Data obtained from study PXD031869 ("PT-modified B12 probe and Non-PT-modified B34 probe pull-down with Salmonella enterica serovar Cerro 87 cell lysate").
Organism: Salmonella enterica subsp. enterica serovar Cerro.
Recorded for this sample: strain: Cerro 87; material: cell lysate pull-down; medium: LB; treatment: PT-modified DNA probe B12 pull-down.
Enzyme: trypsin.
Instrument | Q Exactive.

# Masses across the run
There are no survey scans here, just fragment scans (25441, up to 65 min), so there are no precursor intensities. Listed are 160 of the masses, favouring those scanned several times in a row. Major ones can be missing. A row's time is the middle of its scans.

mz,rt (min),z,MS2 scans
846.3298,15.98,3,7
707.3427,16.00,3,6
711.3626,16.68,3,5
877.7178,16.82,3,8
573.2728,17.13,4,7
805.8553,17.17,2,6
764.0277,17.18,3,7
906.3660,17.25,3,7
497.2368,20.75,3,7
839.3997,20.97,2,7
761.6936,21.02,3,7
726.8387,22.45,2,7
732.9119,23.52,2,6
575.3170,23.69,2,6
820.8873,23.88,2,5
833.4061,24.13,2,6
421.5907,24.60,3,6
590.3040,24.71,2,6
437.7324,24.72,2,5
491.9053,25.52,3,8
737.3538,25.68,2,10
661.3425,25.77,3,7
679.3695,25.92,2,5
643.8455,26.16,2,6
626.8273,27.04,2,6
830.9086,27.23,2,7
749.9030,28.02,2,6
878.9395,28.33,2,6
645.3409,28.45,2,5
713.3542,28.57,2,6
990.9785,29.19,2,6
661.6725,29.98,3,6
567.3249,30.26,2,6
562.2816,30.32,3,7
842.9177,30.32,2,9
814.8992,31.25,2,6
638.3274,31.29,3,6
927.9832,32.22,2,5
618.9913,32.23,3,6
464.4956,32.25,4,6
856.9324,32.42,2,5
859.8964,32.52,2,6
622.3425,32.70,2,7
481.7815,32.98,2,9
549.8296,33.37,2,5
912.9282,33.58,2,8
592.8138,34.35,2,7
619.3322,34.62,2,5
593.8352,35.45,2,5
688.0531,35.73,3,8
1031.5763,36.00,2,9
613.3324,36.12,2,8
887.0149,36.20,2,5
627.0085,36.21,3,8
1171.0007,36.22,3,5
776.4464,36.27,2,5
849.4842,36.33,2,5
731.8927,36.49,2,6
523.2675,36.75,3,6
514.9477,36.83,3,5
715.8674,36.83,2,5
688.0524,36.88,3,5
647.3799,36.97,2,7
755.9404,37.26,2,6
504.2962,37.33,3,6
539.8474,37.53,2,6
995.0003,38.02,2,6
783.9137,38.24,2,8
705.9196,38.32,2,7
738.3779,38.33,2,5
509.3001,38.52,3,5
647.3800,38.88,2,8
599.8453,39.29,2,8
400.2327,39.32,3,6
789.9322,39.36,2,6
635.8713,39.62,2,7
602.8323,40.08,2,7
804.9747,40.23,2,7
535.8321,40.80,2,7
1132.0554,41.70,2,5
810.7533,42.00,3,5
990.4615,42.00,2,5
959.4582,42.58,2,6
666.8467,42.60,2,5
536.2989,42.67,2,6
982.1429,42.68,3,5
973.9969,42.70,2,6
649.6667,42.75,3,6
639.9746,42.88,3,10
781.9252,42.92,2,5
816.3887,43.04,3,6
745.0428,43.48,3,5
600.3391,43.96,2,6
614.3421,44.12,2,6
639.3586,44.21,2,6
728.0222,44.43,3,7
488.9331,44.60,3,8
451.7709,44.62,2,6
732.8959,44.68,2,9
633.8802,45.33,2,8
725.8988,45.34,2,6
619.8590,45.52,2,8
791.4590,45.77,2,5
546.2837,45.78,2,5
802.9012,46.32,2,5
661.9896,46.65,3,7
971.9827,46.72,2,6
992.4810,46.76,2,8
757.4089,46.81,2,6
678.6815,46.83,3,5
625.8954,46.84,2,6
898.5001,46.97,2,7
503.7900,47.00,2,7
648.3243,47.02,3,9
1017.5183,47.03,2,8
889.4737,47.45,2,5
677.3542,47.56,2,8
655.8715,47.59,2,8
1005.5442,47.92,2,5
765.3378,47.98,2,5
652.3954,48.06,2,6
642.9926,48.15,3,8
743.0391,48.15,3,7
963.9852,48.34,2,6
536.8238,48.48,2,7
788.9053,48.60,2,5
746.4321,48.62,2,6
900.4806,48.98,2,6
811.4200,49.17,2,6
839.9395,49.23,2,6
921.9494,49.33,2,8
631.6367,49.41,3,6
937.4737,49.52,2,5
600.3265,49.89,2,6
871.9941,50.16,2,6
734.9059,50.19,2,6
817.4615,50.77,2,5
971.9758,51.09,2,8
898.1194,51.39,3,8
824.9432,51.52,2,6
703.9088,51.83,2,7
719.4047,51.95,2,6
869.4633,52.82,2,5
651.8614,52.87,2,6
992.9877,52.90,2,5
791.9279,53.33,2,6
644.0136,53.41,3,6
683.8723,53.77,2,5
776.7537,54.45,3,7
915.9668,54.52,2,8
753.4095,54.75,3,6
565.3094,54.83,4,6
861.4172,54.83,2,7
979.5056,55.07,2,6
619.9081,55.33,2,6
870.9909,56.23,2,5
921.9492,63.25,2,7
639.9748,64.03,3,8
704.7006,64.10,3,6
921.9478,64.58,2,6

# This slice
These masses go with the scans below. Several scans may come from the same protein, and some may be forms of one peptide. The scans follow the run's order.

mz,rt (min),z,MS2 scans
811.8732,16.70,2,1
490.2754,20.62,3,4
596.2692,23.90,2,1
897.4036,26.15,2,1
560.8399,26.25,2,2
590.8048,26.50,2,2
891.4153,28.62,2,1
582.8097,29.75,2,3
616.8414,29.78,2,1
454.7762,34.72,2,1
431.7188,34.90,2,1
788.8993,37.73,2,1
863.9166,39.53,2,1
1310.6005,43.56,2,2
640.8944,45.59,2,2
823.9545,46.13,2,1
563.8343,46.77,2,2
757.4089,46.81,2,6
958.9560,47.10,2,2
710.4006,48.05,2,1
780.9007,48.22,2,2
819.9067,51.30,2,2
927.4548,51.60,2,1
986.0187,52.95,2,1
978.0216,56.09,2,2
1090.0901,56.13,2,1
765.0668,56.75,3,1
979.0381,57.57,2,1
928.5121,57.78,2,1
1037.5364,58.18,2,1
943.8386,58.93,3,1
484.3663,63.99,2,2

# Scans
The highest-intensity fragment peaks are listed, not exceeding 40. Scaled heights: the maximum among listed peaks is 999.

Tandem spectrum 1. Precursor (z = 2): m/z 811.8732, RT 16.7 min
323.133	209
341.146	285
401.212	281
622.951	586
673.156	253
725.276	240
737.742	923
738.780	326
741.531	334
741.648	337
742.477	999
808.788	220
Assignment: no peptide assigned

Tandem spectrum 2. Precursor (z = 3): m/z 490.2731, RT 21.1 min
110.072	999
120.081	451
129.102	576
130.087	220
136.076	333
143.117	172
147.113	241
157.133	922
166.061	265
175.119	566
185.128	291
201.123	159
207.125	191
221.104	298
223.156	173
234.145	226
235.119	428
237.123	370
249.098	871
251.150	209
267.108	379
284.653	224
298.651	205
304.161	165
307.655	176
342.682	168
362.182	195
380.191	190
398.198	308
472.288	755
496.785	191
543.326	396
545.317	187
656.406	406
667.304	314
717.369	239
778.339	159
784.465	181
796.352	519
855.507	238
Assignment: EHIPHAQLAPLSR
Estimated confidence: 0.99
Source protein: DUF2892 domain-containing protein (A6E75_10515, A0A2T9Q6M5)
Fragment ions: 175.119 = y1 | 472.288 = y4 | 543.326 = y5 | 656.406 = y6 | 784.465 = y7 | 855.507 = y8 | 496.785 = y9(2+) | 545.317 = y10(2+) | 267.108 = b2 | 380.191 = b3 | 307.655 = b5(2+) | 249.098 = b2-H2O | 362.182 = b3-H2O | 298.651 = b5-H2O(2+) | 398.198 = b7-H2O(2+) | 157.133 = int LA-CO | 185.128 = int LA | 201.123 = int LS | 207.125 = int PH-CO | 223.156 = int HI-CO | 235.119 = int PH | 251.150 = int HI | 110.072 = Imm-H

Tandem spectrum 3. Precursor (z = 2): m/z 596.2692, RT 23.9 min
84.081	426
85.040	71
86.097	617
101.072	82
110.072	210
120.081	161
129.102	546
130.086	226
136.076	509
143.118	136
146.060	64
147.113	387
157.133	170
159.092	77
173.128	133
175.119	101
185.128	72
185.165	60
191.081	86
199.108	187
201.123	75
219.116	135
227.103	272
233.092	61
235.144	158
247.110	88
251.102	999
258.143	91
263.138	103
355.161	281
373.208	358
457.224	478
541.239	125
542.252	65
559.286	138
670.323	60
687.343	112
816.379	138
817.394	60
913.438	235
Assignment: DYPEQWPEK
Estimated confidence: 0.99
Source protein: DNA phosphorothioation protein DptB (dptB, E2D676)
Fragment ions: 147.113 = y1 | 373.208 = y3 | 559.286 = y4 | 687.343 = y5 | 816.379 = y6 | 913.438 = y7 | 457.224 = y7(2+) | 129.102 = y1-H2O | 130.086 = y1-NH3 | 258.143 = y2-H2O | 542.252 = y4-NH3 | 670.323 = y5-NH3 | 251.102 = a2 | 199.108 = int PE-CO | 227.103 = int PE | 355.161 = int PEQ | 541.239 = int PEQW | 84.081 = Imm-K-NH3 | 101.072 = Imm-Q | 136.076 = Imm-Y | 159.092 = Imm-W

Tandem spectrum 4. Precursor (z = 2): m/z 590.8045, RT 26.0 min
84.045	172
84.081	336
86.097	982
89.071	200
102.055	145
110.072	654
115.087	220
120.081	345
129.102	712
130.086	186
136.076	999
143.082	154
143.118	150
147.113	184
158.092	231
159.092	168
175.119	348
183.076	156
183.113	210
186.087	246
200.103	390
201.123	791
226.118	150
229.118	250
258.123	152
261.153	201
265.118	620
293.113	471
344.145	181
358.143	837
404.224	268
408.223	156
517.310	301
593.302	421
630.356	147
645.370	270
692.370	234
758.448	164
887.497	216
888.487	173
Assignment: EVM(+15.99)LVGQFNK
Estimated confidence: 0.99
Source protein: Transcriptional regulator MraZ (mraZ, Q8ZRU9)
Fragment ions: 147.113 = y1 | 261.153 = y2 | 408.223 = y3 | 593.302 = y5 | 692.370 = y6 | 229.118 = b2 | 129.102 = y1-H2O | 130.086 = y1-NH3 | 888.487 = y8-CH4SO | 358.143 = b3-H2O | 102.055 = a1 | 201.123 = a2 | 84.045 = Imm-E-H2O | 84.081 = Imm-K-NH3 | 86.097 = Imm-L/I | 120.081 = Imm-F
Probable co-eluting peptide: YEELQITAGR, charge 2, m/z 590.30; its peaks: 175.119 = y1 | 293.113 = b2 | 404.224 = y4 | 517.310 = y5 | 645.370 = y6 | 758.448 = y7 | 887.497 = y8

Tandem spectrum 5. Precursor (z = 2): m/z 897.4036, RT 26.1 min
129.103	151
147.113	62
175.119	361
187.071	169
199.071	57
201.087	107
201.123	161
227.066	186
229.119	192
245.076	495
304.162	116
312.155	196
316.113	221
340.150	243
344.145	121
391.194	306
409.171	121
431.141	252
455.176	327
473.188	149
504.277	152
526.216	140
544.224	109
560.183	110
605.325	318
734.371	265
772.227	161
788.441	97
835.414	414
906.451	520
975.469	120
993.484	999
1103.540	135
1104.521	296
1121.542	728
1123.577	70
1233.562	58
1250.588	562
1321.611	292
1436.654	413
Assignment: EDIDAEQSATETLSER
Estimated confidence: 0.99
Source protein: Transcriptional regulator MraZ (mraZ, Q8ZRU9)
Fragment ions: 175.119 = y1 | 304.162 = y2 | 391.194 = y3 | 504.277 = y4 | 605.325 = y5 | 734.371 = y6 | 835.414 = y7 | 906.451 = y8 | 993.484 = y9 | 1121.542 = y10 | 1250.588 = y11 | 1321.611 = y12 | 1436.654 = y13 | 245.076 = b2 | 473.188 = b4 | 544.224 = b5 | 975.469 = y9-H2O | 1103.540 = y10-H2O | 1104.521 = y10-NH3 | 1233.562 = y11-NH3 | 227.066 = b2-H2O | 340.150 = b3-H2O | 455.176 = b4-H2O | 526.216 = b5-H2O | 187.071 = int DA | 201.087 = int AE | 201.123 = int LS | 229.119 = int DI | 316.113 = int DAE | 344.145 = int DID

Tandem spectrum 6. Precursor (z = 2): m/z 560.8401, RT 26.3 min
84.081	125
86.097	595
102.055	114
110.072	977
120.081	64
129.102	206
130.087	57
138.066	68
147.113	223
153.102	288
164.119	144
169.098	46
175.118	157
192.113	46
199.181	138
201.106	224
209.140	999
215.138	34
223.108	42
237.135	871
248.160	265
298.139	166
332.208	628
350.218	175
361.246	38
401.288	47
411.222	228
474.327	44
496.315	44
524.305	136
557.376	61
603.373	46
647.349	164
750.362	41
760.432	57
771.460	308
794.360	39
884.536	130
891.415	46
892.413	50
Assignment: RIEFTLTLK
Estimated confidence: 0.25
Lower-ranked matches: RIEFTITLK - 0.25
Source protein: Phage tail protein (A6E75_10340, A0A2T9Q6E0), if the peptide is right
Fragment ions (first sequence): 147.113 = y1 | 361.246 = y3 | 474.327 = y4 | 647.349 = b5 | 760.432 = b6 | 129.102 = y1-H2O | 130.087 = y1-NH3 | 84.081 = Imm-K-NH3 | 86.097 = Imm-L/I | 102.055 = Imm-E | 120.081 = Imm-F

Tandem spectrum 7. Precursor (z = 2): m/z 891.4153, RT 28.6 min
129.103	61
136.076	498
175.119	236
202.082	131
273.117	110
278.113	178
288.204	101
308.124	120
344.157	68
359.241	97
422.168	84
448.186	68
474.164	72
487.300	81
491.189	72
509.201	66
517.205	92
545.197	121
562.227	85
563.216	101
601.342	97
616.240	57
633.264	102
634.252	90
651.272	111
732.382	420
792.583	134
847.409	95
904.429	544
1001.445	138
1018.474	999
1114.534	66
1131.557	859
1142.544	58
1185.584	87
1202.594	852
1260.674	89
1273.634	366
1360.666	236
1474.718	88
Assignment: SGYNSAALNGDMNQALR
Estimated confidence: 0.99
Source protein: ATP-dependent RNA helicase DeaD (deaD, A0A2T9QAZ0)
Fragment ions: 175.119 = y1 | 288.204 = y2 | 359.241 = y3 | 487.300 = y4 | 601.342 = y5 | 732.382 = y6 | 847.409 = y7 | 904.429 = y8 | 1018.474 = y9 | 1131.557 = y10 | 1202.594 = y11 | 1273.634 = y12 | 1360.666 = y13 | 1474.718 = y14 | 308.124 = b3 | 422.168 = b4 | 509.201 = b5 | 651.272 = b7 | 1001.445 = y9-NH3 | 1114.534 = y10-NH3 | 491.189 = b5-H2O | 562.227 = b6-H2O | 633.264 = b7-H2O | 634.252 = b7-NH3 | 202.082 = int NS | 273.117 = int NSA | 278.113 = int YN | 344.157 = int NSAA | 136.076 = Imm-Y

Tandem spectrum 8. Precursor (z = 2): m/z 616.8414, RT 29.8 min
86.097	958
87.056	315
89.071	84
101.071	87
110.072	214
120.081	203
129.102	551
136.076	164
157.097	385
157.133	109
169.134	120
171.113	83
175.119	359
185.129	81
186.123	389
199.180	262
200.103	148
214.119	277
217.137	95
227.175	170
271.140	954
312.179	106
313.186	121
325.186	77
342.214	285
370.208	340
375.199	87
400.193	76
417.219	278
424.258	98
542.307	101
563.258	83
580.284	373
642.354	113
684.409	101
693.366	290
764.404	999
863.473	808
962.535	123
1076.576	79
Assignment: GVNVVALYGGQR
Estimated confidence: 0.99
Source protein: ATP-dependent RNA helicase DeaD (deaD, A0A2T9QAZ0)
Fragment ions: 175.119 = y1 | 417.219 = y4 | 580.284 = y5 | 693.366 = y6 | 764.404 = y7 | 863.473 = y8 | 962.535 = y9 | 1076.576 = y10 | 157.097 = b2 | 271.140 = b3 | 370.208 = b4 | 400.193 = y4-NH3 | 563.258 = y5-NH3 | 129.102 = a2 | 342.214 = a4 | 157.133 = int AL-CO | 171.113 = int VA | 185.129 = int AL | 186.123 = int VN-CO | 214.119 = int VN | 313.186 = int VNV | 86.097 = Imm-L/I | 87.056 = Imm-N | 101.071 = Imm-Q | 136.076 = Imm-Y

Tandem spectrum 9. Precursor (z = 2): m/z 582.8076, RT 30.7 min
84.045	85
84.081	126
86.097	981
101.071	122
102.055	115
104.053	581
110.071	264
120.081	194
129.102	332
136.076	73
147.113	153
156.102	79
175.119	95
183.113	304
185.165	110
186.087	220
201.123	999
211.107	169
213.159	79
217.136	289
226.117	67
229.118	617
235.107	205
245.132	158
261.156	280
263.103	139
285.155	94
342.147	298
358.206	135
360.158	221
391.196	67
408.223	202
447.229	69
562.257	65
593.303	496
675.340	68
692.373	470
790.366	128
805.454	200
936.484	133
Compared with scan 4, this peptide measures about 15.99 Da lighter. Shared peaks include scan 4's b2, y1, y2, y3, y5 and y6.
Assignment: EVMLVGQFNK
Estimated confidence: 0.99
Source protein: Transcriptional regulator MraZ (mraZ, Q8ZRU9)
Fragment ions: 147.113 = y1 | 261.156 = y2 | 408.223 = y3 | 593.303 = y5 | 692.373 = y6 | 805.454 = y7 | 229.118 = b2 | 360.158 = b3 | 129.102 = y1-H2O | 391.196 = y3-NH3 | 675.340 = y6-NH3 | 211.107 = b2-H2O | 342.147 = b3-H2O | 102.055 = a1 | 201.123 = a2 | 185.165 = int LV-CO | 186.087 = int GQ | 213.159 = int LV | 217.136 = int ML-CO | 245.132 = int ML | 285.155 = int VGQ | 84.045 = Imm-E-H2O | 84.081 = Imm-K-NH3 | 86.097 = Imm-L/I | 101.071 = Imm-Q | 104.053 = Imm-M | 120.081 = Imm-F

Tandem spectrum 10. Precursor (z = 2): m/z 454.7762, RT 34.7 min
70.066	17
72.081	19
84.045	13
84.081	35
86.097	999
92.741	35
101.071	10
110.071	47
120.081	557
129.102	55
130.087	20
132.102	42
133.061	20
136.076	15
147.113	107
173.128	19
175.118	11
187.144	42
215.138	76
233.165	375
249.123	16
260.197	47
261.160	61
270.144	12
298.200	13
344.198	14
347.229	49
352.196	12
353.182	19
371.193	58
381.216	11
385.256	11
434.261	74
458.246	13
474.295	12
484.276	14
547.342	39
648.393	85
Assignment: LFTLSSIK
Estimated confidence: 0.99
Source protein: DNA phosphorothioation protein DptB (dptB, E2D676)
Fragment ions: 147.113 = y1 | 260.197 = y2 | 347.229 = y3 | 434.261 = y4 | 547.342 = y5 | 648.393 = y6 | 261.160 = b2 | 129.102 = y1-H2O | 130.087 = y1-NH3 | 344.198 = b3-H2O | 233.165 = a2 | 187.144 = int TL-CO | 215.138 = int TL | 249.123 = int FT | 84.081 = Imm-K-NH3 | 86.097 = Imm-L/I | 120.081 = Imm-F

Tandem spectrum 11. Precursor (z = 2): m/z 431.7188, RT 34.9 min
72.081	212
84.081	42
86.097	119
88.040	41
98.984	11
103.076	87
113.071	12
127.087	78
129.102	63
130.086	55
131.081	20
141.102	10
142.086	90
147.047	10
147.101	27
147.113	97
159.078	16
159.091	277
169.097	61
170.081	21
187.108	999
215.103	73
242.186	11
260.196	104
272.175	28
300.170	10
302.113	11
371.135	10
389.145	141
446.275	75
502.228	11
Assignment: DVSDWLK
Estimated confidence: 0.60
Fragment ions: 147.113 = y1 | 260.196 = y2 | 446.275 = y3 | 215.103 = b2 | 129.102 = y1-H2O | 130.086 = y1-NH3 | 242.186 = y2-H2O | 88.040 = a1 | 187.108 = a2 | 272.175 = int WL-CO | 300.170 = int WL | 302.113 = int DW | 371.135 = int SDW-H2O | 389.145 = int SDW | 502.228 = int SDWL | 72.081 = Imm-V | 84.081 = Imm-K-NH3 | 86.097 = Imm-L/I | 159.091 = Imm-W

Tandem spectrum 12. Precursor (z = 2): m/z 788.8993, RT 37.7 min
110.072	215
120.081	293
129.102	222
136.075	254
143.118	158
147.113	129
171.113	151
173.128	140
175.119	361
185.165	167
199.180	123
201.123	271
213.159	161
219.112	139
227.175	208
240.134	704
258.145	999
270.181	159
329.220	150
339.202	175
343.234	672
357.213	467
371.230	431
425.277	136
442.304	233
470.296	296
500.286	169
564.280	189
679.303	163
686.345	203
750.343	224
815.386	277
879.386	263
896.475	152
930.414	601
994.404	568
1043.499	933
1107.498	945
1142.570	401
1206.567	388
Assignment: LSGLVLDEADEM(+15.99)LR
Estimated confidence: 0.99
Source protein: ATP-dependent RNA helicase DeaD (deaD, A0A2T9QAZ0)
Fragment ions: 175.119 = y1 | 564.280 = y4 | 679.303 = y5 | 750.343 = y6 | 879.386 = y7 | 994.404 = y8 | 1107.498 = y9 | 1206.567 = y10 | 201.123 = b2 | 258.145 = b3 | 371.230 = b4 | 470.296 = b5 | 1142.570 = b11 | 500.286 = y4-CH4SO | 686.345 = y6-CH4SO | 815.386 = y7-CH4SO | 930.414 = y8-CH4SO | 1043.499 = y9-CH4SO | 240.134 = b3-H2O | 173.128 = a2 | 343.234 = a4 | 442.304 = a5 | 143.118 = int GL-CO | 171.113 = int GL | 185.165 = int LV-CO | 213.159 = int LV | 270.181 = int GLV | 357.213 = int SGLV

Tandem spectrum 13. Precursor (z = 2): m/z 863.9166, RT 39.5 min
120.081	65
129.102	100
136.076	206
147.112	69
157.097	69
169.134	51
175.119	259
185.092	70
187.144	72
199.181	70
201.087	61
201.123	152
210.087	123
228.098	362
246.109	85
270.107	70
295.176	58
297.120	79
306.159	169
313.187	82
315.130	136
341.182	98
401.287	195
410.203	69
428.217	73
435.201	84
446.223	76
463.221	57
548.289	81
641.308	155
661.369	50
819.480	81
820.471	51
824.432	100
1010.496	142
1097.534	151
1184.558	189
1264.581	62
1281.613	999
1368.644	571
Assignment: GSTISPSSGEYLLEMR
Estimated confidence: 0.99
Source protein: a variant or close relative of Galactose/methyl galactoside import ATP-binding protein MglA (mglA, P23924)
Fragment ions: 175.119 = y1 | 306.159 = y2 | 435.201 = y3 | 548.289 = y4 | 661.369 = y5 | 824.432 = y6 | 1010.496 = y8 | 1097.534 = y9 | 1184.558 = y10 | 1281.613 = y11 | 641.308 = y11(2+) | 1368.644 = y12 | 246.109 = b3 | 446.223 = b5 | 1264.581 = y11-NH3 | 228.098 = b3-H2O | 341.182 = b4-H2O | 428.217 = b5-H2O | 157.097 = int SP-CO | 185.092 = int SP | 201.123 = int IS | 463.221 = int GEYL | 136.076 = Imm-Y

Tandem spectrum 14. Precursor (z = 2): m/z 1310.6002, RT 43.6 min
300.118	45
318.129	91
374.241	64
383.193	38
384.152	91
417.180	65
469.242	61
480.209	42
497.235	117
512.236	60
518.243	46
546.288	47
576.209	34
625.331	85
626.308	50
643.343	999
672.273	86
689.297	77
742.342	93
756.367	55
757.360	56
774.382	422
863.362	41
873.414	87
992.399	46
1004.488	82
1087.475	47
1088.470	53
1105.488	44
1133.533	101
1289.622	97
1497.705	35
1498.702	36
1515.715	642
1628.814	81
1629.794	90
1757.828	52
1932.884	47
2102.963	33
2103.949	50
Assignment: no peptide assigned

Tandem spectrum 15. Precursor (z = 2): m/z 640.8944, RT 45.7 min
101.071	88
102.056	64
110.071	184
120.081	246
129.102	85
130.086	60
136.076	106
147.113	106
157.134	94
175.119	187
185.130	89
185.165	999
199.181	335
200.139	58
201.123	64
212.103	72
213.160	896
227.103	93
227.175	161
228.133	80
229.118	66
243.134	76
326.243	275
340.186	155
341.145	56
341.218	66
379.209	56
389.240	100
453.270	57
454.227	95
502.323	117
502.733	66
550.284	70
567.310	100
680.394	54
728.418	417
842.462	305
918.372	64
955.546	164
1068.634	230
Assignment: LVLINPELLEK
Estimated confidence: 0.99
Source protein: Peptide deformylase (def, Q8ZLM7)
Fragment ions: 147.113 = y1 | 389.240 = y3 | 502.323 = y4 | 728.418 = y6 | 842.462 = y7 | 955.546 = y8 | 1068.634 = y9 | 213.160 = b2 | 326.243 = b3 | 129.102 = y1-H2O | 130.086 = y1-NH3 | 185.165 = a2 | 199.181 = int LI-CO | 200.139 = int IN-CO | 212.103 = int NP | 227.103 = int PE | 227.175 = int LI | 228.133 = int IN | 243.134 = int EL | 340.186 = int PEL | 341.145 = int NPE | 341.218 = int LIN | 453.270 = int PELL | 454.227 = int INPE | 102.056 = Imm-E

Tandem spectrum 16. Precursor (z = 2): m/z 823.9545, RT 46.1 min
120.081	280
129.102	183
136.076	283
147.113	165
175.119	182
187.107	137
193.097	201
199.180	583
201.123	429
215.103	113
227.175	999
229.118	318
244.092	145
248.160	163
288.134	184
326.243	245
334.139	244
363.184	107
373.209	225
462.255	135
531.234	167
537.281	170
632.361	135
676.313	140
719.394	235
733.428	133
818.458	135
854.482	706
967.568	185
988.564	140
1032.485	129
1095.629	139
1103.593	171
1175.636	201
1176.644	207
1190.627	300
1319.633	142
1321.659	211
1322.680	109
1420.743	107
Assignment: ILVMSN(+0.98)GLVSGIVDTK
Estimated confidence: 0.99
Source protein: Galactose/methyl galactoside import ATP-binding protein MglA (mglA, P23924)
Fragment ions: 147.113 = y1 | 248.160 = y2 | 363.184 = y3 | 462.255 = y4 | 632.361 = y6 | 719.394 = y7 | 818.458 = y8 | 988.564 = y10 | 1103.593 = y11 | 1190.627 = y12 | 1321.659 = y13 | 1420.743 = y14 | 227.175 = b2 | 326.243 = b3 | 129.102 = y1-H2O | 199.180 = a2 | 187.107 = int VS | 215.103 = int VD

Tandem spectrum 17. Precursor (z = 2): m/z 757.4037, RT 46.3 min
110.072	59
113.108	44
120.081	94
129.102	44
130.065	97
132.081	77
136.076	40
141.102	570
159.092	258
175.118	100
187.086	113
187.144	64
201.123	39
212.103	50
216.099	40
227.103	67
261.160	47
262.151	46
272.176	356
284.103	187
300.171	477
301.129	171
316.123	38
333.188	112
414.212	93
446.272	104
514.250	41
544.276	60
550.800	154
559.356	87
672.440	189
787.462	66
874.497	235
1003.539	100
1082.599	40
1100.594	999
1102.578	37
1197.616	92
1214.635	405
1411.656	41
Assignment: IWNPESDLLLASR
Estimated confidence: 0.99
Source protein: Glycogen synthase (glgA, P05416)
Fragment ions: 175.118 = y1 | 262.151 = y2 | 333.188 = y3 | 446.272 = y4 | 559.356 = y5 | 672.440 = y6 | 787.462 = y7 | 874.497 = y8 | 1003.539 = y9 | 1100.594 = y10 | 550.800 = y10(2+) | 1214.635 = y11 | 300.171 = b2 | 414.212 = b3 | 1197.616 = y11-NH3 | 272.176 = a2 | 212.103 = int NP | 227.103 = int PE | 301.129 = int WN | 159.092 = Imm-W

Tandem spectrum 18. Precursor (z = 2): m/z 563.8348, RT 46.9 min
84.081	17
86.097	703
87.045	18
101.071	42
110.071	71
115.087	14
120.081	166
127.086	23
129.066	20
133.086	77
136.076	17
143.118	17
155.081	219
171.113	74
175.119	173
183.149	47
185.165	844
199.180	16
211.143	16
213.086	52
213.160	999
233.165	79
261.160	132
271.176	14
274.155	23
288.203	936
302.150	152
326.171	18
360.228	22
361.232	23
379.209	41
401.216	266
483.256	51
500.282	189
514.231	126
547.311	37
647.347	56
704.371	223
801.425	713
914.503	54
Assignment: VLLPGFPDIR
Estimated confidence: 0.99
Source protein: Glycogen synthase (glgA, P05416)
Fragment ions: 175.119 = y1 | 288.203 = y2 | 500.282 = y4 | 647.347 = y5 | 704.371 = y6 | 801.425 = y7 | 401.216 = y7(2+) | 914.503 = y8 | 213.160 = b2 | 271.176 = y2-NH3 | 483.256 = y4-NH3 | 185.165 = a2 | 127.086 = int PG-CO | 155.081 = int PG | 183.149 = int LP-CO | 211.143 = int LP | 213.086 = int PD | 302.150 = int PGF | 326.171 = int PDI | 514.231 = int PGFPD | 86.097 = Imm-L/I | 120.081 = Imm-F

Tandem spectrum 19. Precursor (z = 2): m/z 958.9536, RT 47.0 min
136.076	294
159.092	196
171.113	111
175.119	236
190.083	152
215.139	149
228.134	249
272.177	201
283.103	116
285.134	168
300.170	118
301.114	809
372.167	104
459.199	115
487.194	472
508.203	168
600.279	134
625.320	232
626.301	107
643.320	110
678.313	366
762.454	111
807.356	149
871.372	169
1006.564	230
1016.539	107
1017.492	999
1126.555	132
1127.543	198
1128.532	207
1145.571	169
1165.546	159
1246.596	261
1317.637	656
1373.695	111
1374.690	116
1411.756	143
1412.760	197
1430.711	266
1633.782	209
Assignment: DGQWIATQPLEGLDMDK
Estimated confidence: 0.99
Source protein: Galactose/methyl galactoside import ATP-binding protein MglA (mglA, P23924)
Fragment ions: 508.203 = y4 | 678.313 = y6 | 807.356 = y7 | 1017.492 = y9 | 1246.596 = y11 | 1317.637 = y12 | 1430.711 = y13 | 301.114 = b3 | 487.194 = b4 | 600.279 = b5 | 1127.543 = y10-H2O | 1128.532 = y10-NH3 | 283.103 = b3-H2O | 459.199 = a4 | 171.113 = int GL | 272.177 = int WI-CO | 300.170 = int WI | 372.167 = int GQW | 625.320 = int PLEGLD | 159.092 = Imm-W

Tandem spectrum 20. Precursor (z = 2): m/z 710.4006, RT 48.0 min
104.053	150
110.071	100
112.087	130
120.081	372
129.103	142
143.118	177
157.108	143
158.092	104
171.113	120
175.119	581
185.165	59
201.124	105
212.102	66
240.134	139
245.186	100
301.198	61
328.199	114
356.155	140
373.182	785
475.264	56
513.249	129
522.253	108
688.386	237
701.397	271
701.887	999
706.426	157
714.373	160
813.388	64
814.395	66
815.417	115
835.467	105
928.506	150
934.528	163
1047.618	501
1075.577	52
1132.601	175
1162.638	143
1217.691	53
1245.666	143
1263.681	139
Assignment: RTDIVETLFGIR
Estimated confidence: 0.99
Source protein: Galactose/methyl galactoside import ATP-binding protein MglA (mglA, P23924)
Fragment ions: 175.119 = y1 | 706.426 = y6 | 835.467 = y7 | 934.528 = y8 | 1047.618 = y9 | 1162.638 = y10 | 1263.681 = y11 | 373.182 = b3 | 714.373 = b6 | 815.417 = b7 | 928.506 = b8 | 1075.577 = b9 | 1132.601 = b10 | 1245.666 = b11 | 157.108 = y1-H2O | 158.092 = y1-NH3 | 328.199 = y3-NH3 | 475.264 = y4-NH3 | 356.155 = b3-NH3 | 1217.691 = a11 | 701.397 = precursor-H2O(2+) | 701.887 = precursor-NH3(2+) | 143.118 = int GI-CO | 171.113 = int GI | 112.087 = Imm-R-NH3 | 120.081 = Imm-F

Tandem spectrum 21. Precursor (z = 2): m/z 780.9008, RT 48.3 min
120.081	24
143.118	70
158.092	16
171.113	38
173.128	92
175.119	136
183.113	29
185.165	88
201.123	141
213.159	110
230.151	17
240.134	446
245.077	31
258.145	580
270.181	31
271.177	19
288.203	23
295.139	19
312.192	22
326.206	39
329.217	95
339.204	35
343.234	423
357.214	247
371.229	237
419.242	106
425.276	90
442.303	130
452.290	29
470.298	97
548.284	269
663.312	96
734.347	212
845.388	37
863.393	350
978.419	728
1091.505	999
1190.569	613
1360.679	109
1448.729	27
Against scan 12, the neutral mass is about 16.00 Da lighter. The peaks in common include scan 12's b2, b3, b4, b5 and y1. Moved by the same mass: scan 12's y4 to 548.284, y5 to 663.312, y6 to 734.347, y7 to 863.393, y8 to 978.419.
Assignment: LSGLVLDEADEMLR
Estimated confidence: 0.99
Source protein: ATP-dependent RNA helicase DeaD (deaD, A0A2T9QAZ0)
Fragment ions: 175.119 = y1 | 288.203 = y2 | 419.242 = y3 | 548.284 = y4 | 663.312 = y5 | 734.347 = y6 | 863.393 = y7 | 978.419 = y8 | 1091.505 = y9 | 1190.569 = y10 | 1360.679 = y12 | 201.123 = b2 | 258.145 = b3 | 371.229 = b4 | 470.298 = b5 | 158.092 = y1-NH3 | 271.177 = y2-NH3 | 845.388 = y7-H2O | 183.113 = b2-H2O | 240.134 = b3-H2O | 452.290 = b5-H2O | 173.128 = a2 | 230.151 = a3 | 343.234 = a4 | 442.303 = a5 | 143.118 = int GL-CO | 171.113 = int GL | 185.165 = int LV-CO | 213.159 = int LV | 245.077 = int DE | 270.181 = int GLV | 357.214 = int SGLV

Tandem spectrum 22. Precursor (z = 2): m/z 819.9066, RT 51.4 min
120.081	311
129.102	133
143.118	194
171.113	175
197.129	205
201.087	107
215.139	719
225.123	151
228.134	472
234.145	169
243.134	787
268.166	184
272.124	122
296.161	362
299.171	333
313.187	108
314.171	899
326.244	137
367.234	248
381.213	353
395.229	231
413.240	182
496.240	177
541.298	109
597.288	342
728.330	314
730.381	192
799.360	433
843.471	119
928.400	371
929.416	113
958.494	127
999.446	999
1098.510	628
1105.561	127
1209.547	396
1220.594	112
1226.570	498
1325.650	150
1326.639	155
Assignment: ELAVQVAEAMTDFSK
Estimated confidence: 0.99
Source protein: ATP-dependent RNA helicase DeaD (deaD, A0A2T9QAZ0)
Fragment ions: 234.145 = y2 | 381.213 = y3 | 496.240 = y4 | 597.288 = y5 | 728.330 = y6 | 799.360 = y7 | 928.400 = y8 | 999.446 = y9 | 1098.510 = y10 | 1226.570 = y11 | 1325.650 = y12 | 243.134 = b2 | 314.171 = b3 | 413.240 = b4 | 541.298 = b5 | 129.102 = y1-H2O | 1209.547 = y11-NH3 | 225.123 = b2-H2O | 296.161 = b3-H2O | 395.229 = b4-H2O | 215.139 = a2 | 143.118 = int AV-CO | 171.113 = int AV | 201.087 = int AE | 228.134 = int VQ | 272.124 = int AEA | 299.171 = int AVQ | 120.081 = Imm-F

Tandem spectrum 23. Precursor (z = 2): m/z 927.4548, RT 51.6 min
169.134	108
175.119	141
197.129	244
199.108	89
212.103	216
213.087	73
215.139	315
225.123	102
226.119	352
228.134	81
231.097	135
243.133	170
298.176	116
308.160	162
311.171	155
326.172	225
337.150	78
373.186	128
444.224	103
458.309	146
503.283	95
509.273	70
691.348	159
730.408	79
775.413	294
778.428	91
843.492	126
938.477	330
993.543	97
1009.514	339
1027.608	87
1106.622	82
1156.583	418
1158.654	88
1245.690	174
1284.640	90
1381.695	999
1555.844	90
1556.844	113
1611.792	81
Assignment: EITEPQFAYGMEGLLR
Estimated confidence: 0.99
Source protein: Glycogen synthase (glgA, P05416)
Fragment ions: 175.119 = y1 | 458.309 = y4 | 775.413 = y7 | 938.477 = y8 | 1009.514 = y9 | 1156.583 = y10 | 1284.640 = y11 | 1381.695 = y12 | 691.348 = y12(2+) | 1611.792 = y14 | 243.133 = b2 | 225.123 = b2-H2O | 326.172 = b3-H2O | 215.139 = a2 | 213.087 = int TE-H2O | 226.119 = int PQ | 231.097 = int TE | 373.186 = int PQF | 444.224 = int PQFA
Probable co-eluting peptide: VPTPNVSMAILNLNLEK, charge 2, m/z 927.01; its peaks: 197.129 = b2 | 298.176 = b3 | 503.283 = y4 | 509.273 = b5 | 730.408 = y6 | 843.492 = y7 | 1027.608 = y9 | 1158.654 = y10 | 1245.690 = y11 | 1555.844 = y14

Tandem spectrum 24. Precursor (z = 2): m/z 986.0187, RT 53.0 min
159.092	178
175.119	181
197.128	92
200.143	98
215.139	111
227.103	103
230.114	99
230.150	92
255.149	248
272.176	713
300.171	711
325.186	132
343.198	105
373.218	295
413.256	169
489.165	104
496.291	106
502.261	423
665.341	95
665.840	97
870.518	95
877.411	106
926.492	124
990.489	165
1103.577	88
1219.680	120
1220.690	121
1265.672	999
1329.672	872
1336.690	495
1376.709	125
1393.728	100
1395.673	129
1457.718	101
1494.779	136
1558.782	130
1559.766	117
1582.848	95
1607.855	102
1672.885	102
Assignment: WLLTQPEILM(+15.99)LDEPTR
Estimated confidence: 0.99
Source protein: Galactose/methyl galactoside import ATP-binding protein MglA (mglA, P23924)
Fragment ions: 175.119 = y1 | 373.218 = y3 | 502.261 = y4 | 877.411 = y7 | 990.489 = y8 | 1103.577 = y9 | 1329.672 = y11 | 665.341 = y11(2+) | 1457.718 = y12 | 1558.782 = y13 | 300.171 = b2 | 413.256 = b3 | 926.492 = y8-CH4SO | 1265.672 = y11-CH4SO | 1393.728 = y12-CH4SO | 1494.779 = y13-CH4SO | 1607.855 = y14-CH4SO | 496.291 = b4-H2O | 272.176 = a2 | 197.128 = int LT-H2O | 215.139 = int LT | 227.103 = int PE | 230.114 = int TQ | 325.186 = int LTQ-H2O | 343.198 = int LTQ | 159.092 = Imm-W | 665.840 = y11(2+)+i

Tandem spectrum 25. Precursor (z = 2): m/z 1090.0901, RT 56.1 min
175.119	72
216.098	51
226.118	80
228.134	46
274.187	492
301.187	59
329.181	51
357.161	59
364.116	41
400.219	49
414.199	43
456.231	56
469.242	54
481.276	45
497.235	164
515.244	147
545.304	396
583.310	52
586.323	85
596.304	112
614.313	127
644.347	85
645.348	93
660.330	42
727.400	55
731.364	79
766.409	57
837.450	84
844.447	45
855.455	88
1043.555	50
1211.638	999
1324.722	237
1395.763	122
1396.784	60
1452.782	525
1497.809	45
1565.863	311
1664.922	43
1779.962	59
Assignment: TGGLADVIGALPAAQIADGVDVR
Estimated confidence: 0.99
Source protein: Glycogen synthase (glgA, P05416)
Fragment ions: 175.119 = y1 | 274.187 = y2 | 545.304 = y5 | 660.330 = y6 | 731.364 = y7 | 844.447 = y8 | 1043.555 = y10 | 1211.638 = y12 | 1324.722 = y13 | 1395.763 = y14 | 1452.782 = y15 | 1565.863 = y16 | 1664.922 = y17 | 1779.962 = y18 | 216.098 = b3 | 329.181 = b4 | 400.219 = b5 | 515.244 = b6 | 614.313 = b7 | 727.400 = b8 | 855.455 = b10 | 497.235 = b6-H2O | 596.304 = b7-H2O | 766.409 = b9-H2O | 837.450 = b10-H2O | 301.187 = a4 | 586.323 = a7 | 228.134 = int GGL | 481.276 = int PAAQI

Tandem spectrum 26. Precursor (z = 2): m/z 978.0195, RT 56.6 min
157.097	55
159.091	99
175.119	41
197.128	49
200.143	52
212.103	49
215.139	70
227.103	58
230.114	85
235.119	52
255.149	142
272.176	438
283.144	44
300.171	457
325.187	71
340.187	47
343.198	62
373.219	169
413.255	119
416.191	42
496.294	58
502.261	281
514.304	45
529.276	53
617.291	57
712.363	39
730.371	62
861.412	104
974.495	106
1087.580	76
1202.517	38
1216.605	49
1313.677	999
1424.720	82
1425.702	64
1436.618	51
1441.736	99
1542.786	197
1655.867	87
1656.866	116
Compared with scan 24, this peptide measures about 16.00 Da lighter. Shared peaks include that scan's b2, b3, y1, y3 and y4. Moved by the same mass: scan 24's y7 to 861.412, y8 to 974.495, y9 to 1087.580, y11 to 1313.677, y12 to 1441.736.
Assignment: WLLTQPEILMLDEPTR
Estimated confidence: 0.99
Source protein: Galactose/methyl galactoside import ATP-binding protein MglA (mglA, P23924)
Fragment ions: 175.119 = y1 | 373.219 = y3 | 502.261 = y4 | 617.291 = y5 | 730.371 = y6 | 861.412 = y7 | 974.495 = y8 | 1087.580 = y9 | 1313.677 = y11 | 1441.736 = y12 | 1542.786 = y13 | 1655.867 = y14 | 300.171 = b2 | 413.255 = b3 | 514.304 = b4 | 712.363 = y6-H2O | 1424.720 = y12-NH3 | 496.294 = b4-H2O | 272.176 = a2 | 197.128 = int LT-H2O | 212.103 = int TQ-H2O | 215.139 = int LT | 227.103 = int PE | 230.114 = int TQ | 325.187 = int LTQ-H2O | 340.187 = int PEI | 343.198 = int LTQ | 159.091 = Imm-W | 1656.866 = y14+i

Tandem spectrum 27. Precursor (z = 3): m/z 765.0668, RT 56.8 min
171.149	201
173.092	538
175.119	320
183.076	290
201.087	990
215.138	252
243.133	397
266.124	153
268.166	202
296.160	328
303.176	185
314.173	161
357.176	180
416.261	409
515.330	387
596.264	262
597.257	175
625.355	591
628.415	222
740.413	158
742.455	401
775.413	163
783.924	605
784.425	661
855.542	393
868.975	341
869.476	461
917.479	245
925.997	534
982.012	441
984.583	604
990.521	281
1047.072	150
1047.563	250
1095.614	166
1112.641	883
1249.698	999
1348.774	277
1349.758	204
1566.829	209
Assignment: EALENGISMVHQELNLVLQR
Estimated confidence: 0.99
Source protein: Galactose/methyl galactoside import ATP-binding protein MglA (mglA, P23924)
Fragment ions: 175.119 = y1 | 303.176 = y2 | 416.261 = y3 | 515.330 = y4 | 628.415 = y5 | 742.455 = y6 | 855.542 = y7 | 984.583 = y8 | 1112.641 = y9 | 1249.698 = y10 | 625.355 = y10(2+) | 1348.774 = y11 | 740.413 = y12(2+) | 1566.829 = y13 | 783.924 = y13(2+) | 868.975 = y15(2+) | 925.997 = y16(2+) | 990.521 = y17(2+) | 201.087 = b2 | 314.173 = b3 | 1095.614 = y9-NH3 | 775.413 = y13-NH3(2+) | 917.479 = y16-NH3(2+) | 982.012 = y17-NH3(2+) | 183.076 = b2-H2O | 296.160 = b3-H2O | 596.264 = b6-H2O | 597.257 = b6-NH3 | 173.092 = a2 | 215.138 = int LE-CO | 243.133 = int LE | 266.124 = int HQ | 357.176 = int LEN | 784.425 = y13(2+)+i | 869.476 = y15(2+)+i

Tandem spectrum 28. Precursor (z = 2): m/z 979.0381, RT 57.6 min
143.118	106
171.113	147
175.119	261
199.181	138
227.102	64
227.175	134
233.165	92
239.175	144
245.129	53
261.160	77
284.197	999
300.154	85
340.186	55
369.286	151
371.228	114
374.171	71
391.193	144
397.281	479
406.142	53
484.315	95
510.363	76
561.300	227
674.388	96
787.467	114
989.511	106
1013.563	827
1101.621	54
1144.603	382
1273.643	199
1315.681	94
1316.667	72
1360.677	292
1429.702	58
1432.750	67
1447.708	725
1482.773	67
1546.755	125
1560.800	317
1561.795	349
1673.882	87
Assignment: GIIIISSEMPELLGITDR
Estimated confidence: 0.99
Source protein: Galactose/methyl galactoside import ATP-binding protein MglA (mglA, P23924)
Fragment ions: 175.119 = y1 | 391.193 = y3 | 561.300 = y5 | 674.388 = y6 | 787.467 = y7 | 1013.563 = y9 | 1144.603 = y10 | 1273.643 = y11 | 1360.677 = y12 | 1447.708 = y13 | 1560.800 = y14 | 1673.882 = y15 | 171.113 = b2 | 284.197 = b3 | 397.281 = b4 | 510.363 = b5 | 374.171 = y3-NH3 | 1429.702 = y13-H2O | 143.118 = a2 | 369.286 = a4 | 199.181 = int II-CO | 227.102 = int PE | 227.175 = int II | 340.186 = int PEL | 1561.795 = y14+i

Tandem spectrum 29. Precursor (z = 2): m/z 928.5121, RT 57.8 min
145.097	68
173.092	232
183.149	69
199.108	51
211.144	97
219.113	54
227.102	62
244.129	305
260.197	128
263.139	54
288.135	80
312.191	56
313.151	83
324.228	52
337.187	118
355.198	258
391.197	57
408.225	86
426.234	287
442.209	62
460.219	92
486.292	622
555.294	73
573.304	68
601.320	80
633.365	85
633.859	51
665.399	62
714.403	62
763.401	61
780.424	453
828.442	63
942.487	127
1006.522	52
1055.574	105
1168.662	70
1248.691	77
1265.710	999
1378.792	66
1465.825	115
Assignment: TAAFSLPLLNNLDPELK
Estimated confidence: 0.99
Source protein: ATP-dependent RNA helicase DeaD (deaD, A0A2T9QAZ0)
Fragment ions: 260.197 = y2 | 486.292 = y4 | 601.320 = y5 | 714.403 = y6 | 828.442 = y7 | 942.487 = y8 | 1055.574 = y9 | 1168.662 = y10 | 1265.710 = y11 | 1378.792 = y12 | 1465.825 = y13 | 173.092 = b2 | 244.129 = b3 | 391.197 = b4 | 1248.691 = y11-NH3 | 460.219 = b5-H2O | 573.304 = b6-H2O | 145.097 = a2 | 183.149 = int LP-CO | 199.108 = int PE-CO | 211.144 = int LP | 219.113 = int AF | 227.102 = int PE | 324.228 = int LPL | 665.399 = int PLLNNL

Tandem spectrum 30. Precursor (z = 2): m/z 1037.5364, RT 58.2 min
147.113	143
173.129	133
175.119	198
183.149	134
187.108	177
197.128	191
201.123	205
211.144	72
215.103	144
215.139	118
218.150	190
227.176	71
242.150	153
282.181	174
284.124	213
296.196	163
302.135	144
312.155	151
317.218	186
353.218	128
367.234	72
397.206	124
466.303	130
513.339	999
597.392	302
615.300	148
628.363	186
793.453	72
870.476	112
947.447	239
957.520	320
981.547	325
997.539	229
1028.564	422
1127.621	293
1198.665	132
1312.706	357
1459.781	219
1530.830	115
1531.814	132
Assignment: DVSLEAFNAVASELDPVVAK
Estimated confidence: 0.99
Source protein: Galactokinase (galK, P22713)
Fragment ions: 147.113 = y1 | 218.150 = y2 | 317.218 = y3 | 513.339 = y5 | 628.363 = y6 | 957.520 = y9 | 1028.564 = y10 | 1127.621 = y11 | 1198.665 = y12 | 1312.706 = y13 | 1459.781 = y14 | 1530.830 = y15 | 215.103 = b2 | 302.135 = b3 | 615.300 = b6 | 947.447 = b9 | 201.123 = y2-NH3 | 284.124 = b3-H2O | 397.206 = b4-H2O | 187.108 = a2 | 197.128 = int PV | 242.150 = int AVA | 296.196 = int PVV | 312.155 = int DPV | 367.234 = int PVVA

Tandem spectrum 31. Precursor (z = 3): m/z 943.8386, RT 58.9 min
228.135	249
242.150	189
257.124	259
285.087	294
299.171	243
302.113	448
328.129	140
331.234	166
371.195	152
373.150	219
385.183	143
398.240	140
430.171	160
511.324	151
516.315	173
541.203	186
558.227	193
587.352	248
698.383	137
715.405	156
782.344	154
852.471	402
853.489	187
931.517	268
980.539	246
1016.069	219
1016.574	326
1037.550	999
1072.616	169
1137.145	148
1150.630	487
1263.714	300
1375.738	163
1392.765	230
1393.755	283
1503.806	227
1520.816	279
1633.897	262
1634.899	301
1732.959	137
Assignment: no peptide assigned

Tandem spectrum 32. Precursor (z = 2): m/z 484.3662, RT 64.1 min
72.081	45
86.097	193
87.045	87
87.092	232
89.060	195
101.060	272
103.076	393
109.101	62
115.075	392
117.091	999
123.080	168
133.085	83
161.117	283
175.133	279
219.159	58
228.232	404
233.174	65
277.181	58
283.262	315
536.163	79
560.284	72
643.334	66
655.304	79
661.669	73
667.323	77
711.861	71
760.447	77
Assignment: unknown

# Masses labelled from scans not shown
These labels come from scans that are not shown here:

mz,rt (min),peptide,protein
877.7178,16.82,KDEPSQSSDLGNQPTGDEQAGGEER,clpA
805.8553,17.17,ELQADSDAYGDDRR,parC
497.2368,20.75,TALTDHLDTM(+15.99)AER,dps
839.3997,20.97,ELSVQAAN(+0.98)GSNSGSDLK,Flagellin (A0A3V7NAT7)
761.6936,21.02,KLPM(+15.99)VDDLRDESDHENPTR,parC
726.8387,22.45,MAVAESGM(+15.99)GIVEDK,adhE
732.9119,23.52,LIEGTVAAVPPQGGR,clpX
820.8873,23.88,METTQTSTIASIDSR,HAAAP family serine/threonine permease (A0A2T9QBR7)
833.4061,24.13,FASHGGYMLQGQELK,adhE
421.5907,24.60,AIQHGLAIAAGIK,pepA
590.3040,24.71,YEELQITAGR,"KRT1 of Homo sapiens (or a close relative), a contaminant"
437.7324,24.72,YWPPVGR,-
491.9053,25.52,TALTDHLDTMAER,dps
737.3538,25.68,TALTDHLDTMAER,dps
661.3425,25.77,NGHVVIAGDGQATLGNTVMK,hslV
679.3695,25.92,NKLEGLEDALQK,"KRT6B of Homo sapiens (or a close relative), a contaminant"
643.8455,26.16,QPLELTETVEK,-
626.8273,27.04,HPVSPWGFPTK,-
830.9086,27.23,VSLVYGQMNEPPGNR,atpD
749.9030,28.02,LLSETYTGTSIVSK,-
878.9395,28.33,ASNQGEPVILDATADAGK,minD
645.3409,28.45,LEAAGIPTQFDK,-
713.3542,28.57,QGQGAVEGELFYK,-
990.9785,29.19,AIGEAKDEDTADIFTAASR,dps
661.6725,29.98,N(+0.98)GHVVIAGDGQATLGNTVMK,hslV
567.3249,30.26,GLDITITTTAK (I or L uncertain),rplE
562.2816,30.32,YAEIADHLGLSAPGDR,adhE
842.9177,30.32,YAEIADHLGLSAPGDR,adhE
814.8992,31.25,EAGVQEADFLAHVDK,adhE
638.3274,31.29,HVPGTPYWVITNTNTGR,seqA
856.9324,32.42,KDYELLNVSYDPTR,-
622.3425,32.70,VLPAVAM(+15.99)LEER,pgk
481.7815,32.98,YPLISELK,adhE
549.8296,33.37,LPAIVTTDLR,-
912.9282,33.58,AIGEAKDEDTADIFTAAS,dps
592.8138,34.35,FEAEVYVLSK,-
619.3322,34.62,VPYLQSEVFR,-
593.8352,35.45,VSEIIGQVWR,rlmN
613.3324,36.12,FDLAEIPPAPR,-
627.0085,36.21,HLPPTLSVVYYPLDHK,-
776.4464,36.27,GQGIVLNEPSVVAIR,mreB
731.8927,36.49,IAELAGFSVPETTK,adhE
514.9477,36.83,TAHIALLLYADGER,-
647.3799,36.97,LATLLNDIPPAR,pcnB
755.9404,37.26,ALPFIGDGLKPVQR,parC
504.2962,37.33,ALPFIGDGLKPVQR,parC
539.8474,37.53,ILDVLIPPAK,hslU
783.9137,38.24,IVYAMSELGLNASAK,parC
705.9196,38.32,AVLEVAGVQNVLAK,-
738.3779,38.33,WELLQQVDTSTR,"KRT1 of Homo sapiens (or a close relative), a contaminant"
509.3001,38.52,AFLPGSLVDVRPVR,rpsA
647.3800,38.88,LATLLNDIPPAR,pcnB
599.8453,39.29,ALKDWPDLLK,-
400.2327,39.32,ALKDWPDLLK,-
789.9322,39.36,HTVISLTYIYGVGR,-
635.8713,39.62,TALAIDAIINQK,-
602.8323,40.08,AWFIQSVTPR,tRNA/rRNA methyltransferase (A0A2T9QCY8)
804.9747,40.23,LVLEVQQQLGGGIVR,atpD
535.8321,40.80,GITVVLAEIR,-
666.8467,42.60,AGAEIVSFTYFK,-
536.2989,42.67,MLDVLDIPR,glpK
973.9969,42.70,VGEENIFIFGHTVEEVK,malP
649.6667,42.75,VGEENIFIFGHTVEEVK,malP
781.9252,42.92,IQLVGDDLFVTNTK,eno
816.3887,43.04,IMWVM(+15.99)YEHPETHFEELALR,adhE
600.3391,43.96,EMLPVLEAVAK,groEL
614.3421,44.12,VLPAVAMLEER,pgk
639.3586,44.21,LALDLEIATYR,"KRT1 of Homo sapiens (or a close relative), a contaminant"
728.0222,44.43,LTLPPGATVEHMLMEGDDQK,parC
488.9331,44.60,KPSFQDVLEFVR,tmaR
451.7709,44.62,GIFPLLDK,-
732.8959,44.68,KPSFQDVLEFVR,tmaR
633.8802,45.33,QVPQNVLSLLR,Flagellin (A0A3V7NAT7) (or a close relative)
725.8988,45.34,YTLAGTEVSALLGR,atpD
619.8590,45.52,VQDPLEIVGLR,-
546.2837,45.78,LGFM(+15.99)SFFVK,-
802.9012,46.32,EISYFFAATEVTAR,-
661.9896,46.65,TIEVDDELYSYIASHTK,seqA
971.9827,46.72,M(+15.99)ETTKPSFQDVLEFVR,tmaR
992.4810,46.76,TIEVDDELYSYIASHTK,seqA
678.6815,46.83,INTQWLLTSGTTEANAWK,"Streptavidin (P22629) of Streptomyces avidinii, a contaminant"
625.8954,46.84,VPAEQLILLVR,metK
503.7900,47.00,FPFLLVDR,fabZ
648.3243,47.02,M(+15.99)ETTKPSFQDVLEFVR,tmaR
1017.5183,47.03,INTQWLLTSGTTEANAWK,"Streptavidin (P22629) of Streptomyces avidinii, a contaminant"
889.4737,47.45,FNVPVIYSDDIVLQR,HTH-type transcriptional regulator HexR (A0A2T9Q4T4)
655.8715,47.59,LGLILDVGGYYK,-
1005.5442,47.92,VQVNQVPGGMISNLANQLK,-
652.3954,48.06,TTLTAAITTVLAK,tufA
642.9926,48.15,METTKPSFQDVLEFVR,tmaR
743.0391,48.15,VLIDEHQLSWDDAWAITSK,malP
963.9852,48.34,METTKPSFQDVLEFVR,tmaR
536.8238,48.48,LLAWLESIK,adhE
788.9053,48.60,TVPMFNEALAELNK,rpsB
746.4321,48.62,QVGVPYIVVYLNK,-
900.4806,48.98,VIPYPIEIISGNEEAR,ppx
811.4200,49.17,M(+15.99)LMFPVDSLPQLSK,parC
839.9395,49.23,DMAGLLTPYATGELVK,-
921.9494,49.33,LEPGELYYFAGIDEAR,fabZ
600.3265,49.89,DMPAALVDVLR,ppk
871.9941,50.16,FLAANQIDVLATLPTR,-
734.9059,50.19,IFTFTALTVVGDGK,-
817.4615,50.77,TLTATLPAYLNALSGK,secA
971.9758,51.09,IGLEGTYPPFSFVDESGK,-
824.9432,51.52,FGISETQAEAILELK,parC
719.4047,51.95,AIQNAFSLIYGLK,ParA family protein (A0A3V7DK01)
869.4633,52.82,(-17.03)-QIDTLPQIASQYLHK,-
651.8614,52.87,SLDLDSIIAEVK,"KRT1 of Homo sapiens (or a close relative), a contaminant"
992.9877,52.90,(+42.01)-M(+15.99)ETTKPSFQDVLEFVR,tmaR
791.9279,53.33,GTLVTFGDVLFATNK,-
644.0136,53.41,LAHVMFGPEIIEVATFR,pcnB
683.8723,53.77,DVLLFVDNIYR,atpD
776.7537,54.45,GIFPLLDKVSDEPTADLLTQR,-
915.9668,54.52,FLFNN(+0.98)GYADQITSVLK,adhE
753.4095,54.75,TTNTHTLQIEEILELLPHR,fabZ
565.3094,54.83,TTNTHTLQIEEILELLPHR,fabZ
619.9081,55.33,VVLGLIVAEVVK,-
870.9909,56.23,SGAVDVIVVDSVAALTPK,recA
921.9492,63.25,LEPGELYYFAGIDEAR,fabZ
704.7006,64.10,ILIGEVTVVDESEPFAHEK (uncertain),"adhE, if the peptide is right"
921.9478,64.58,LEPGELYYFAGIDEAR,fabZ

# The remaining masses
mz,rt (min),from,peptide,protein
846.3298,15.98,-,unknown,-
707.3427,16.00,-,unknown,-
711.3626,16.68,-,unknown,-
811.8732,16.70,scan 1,unknown,-
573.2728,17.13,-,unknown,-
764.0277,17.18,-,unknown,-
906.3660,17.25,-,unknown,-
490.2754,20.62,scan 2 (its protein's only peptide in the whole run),EHIPHAQLAPLSR,DUF2892 domain-containing protein (A0A2T9Q6M5) (rests on one peptide)
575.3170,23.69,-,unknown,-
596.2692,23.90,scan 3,DYPEQWPEK,dptB
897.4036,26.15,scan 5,EDIDAEQSATETLSER,mraZ
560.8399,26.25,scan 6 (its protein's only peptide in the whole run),RIEFTLTLK (only a guess),"Phage tail protein (A0A2T9Q6E0), if the peptide is right (rests on one peptide)"
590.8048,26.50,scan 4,EVM(+15.99)LVGQFNK,mraZ
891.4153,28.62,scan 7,SGYNSAALNGDMNQALR,deaD
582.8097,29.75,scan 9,EVMLVGQFNK,mraZ
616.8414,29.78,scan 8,GVNVVALYGGQR,deaD
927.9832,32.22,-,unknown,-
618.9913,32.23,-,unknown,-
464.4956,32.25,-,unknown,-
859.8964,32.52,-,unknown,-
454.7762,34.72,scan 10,LFTLSSIK,dptB
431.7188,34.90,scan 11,DVSDWLK (uncertain),-
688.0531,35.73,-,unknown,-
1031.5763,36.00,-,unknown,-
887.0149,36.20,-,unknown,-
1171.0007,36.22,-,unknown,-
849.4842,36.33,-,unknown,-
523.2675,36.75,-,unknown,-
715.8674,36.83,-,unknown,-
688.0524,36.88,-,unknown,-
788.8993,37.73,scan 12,LSGLVLDEADEM(+15.99)LR,deaD
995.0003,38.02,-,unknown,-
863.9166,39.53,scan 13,GSTISPSSGEYLLEMR,a variant or close relative of mglA
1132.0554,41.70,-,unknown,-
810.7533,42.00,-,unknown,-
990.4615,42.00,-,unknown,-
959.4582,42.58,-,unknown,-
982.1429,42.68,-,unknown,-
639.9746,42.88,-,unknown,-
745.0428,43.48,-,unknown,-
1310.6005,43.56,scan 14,unknown,-
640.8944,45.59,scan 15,LVLINPELLEK,def
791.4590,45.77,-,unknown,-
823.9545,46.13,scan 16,ILVMSN(+0.98)GLVSGIVDTK,mglA
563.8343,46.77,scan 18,VLLPGFPDIR,glgA
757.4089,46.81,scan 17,IWNPESDLLLASR,glgA
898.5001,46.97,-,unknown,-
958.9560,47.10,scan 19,DGQWIATQPLEGLDMDK,mglA
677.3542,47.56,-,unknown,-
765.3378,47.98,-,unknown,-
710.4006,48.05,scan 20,RTDIVETLFGIR,mglA
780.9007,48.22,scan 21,LSGLVLDEADEMLR,deaD
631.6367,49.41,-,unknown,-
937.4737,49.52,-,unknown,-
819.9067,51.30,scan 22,ELAVQVAEAMTDFSK,deaD
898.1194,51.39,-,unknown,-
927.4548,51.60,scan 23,EITEPQFAYGMEGLLR,glgA
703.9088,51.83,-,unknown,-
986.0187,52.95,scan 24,WLLTQPEILM(+15.99)LDEPTR,mglA
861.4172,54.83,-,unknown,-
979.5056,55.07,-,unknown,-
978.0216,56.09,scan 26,WLLTQPEILMLDEPTR,mglA
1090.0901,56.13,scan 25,TGGLADVIGALPAAQIADGVDVR,glgA
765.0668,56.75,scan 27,EALENGISMVHQELNLVLQR,mglA
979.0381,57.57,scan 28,GIIIISSEMPELLGITDR,mglA
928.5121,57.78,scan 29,TAAFSLPLLNNLDPELK,deaD
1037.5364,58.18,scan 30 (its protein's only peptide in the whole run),DVSLEAFNAVASELDPVVAK,galK (rests on one peptide)
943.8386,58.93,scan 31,unknown,-
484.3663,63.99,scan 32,unknown,-
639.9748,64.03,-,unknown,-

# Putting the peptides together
- Scans 3 and 10: 2 peptides of DNA phosphorothioation protein DptB (dptB, E2D676). These scans cover residues 209-216 and 291-299 of its 361 residues.
- Scans 4, 5 and 9: 2 peptides of Transcriptional regulator MraZ (mraZ, Q8ZRU9). These scans cover residues 107-116 and 131-146 of its 152 residues.
- Scans 7, 8, 12, 21, 22 and 29: 5 peptides of ATP-dependent RNA helicase DeaD (deaD, A0A2T9QAZ0). These scans cover residues 74-90, 102-116, 120-131, 167-180 and 285-301 of its 646 residues.
- Scans 13, 16, 19, 20, 24, 26, 27 and 28: 7 peptides of Galactose/methyl galactoside import ATP-binding protein MglA (mglA, P23924) or of its close relatives.
- Scans 17, 18, 23 and 25: 4 peptides of Glycogen synthase (glgA, P05416). These scans cover residues 16-48, 218-233 and 252-264 of its 477 residues.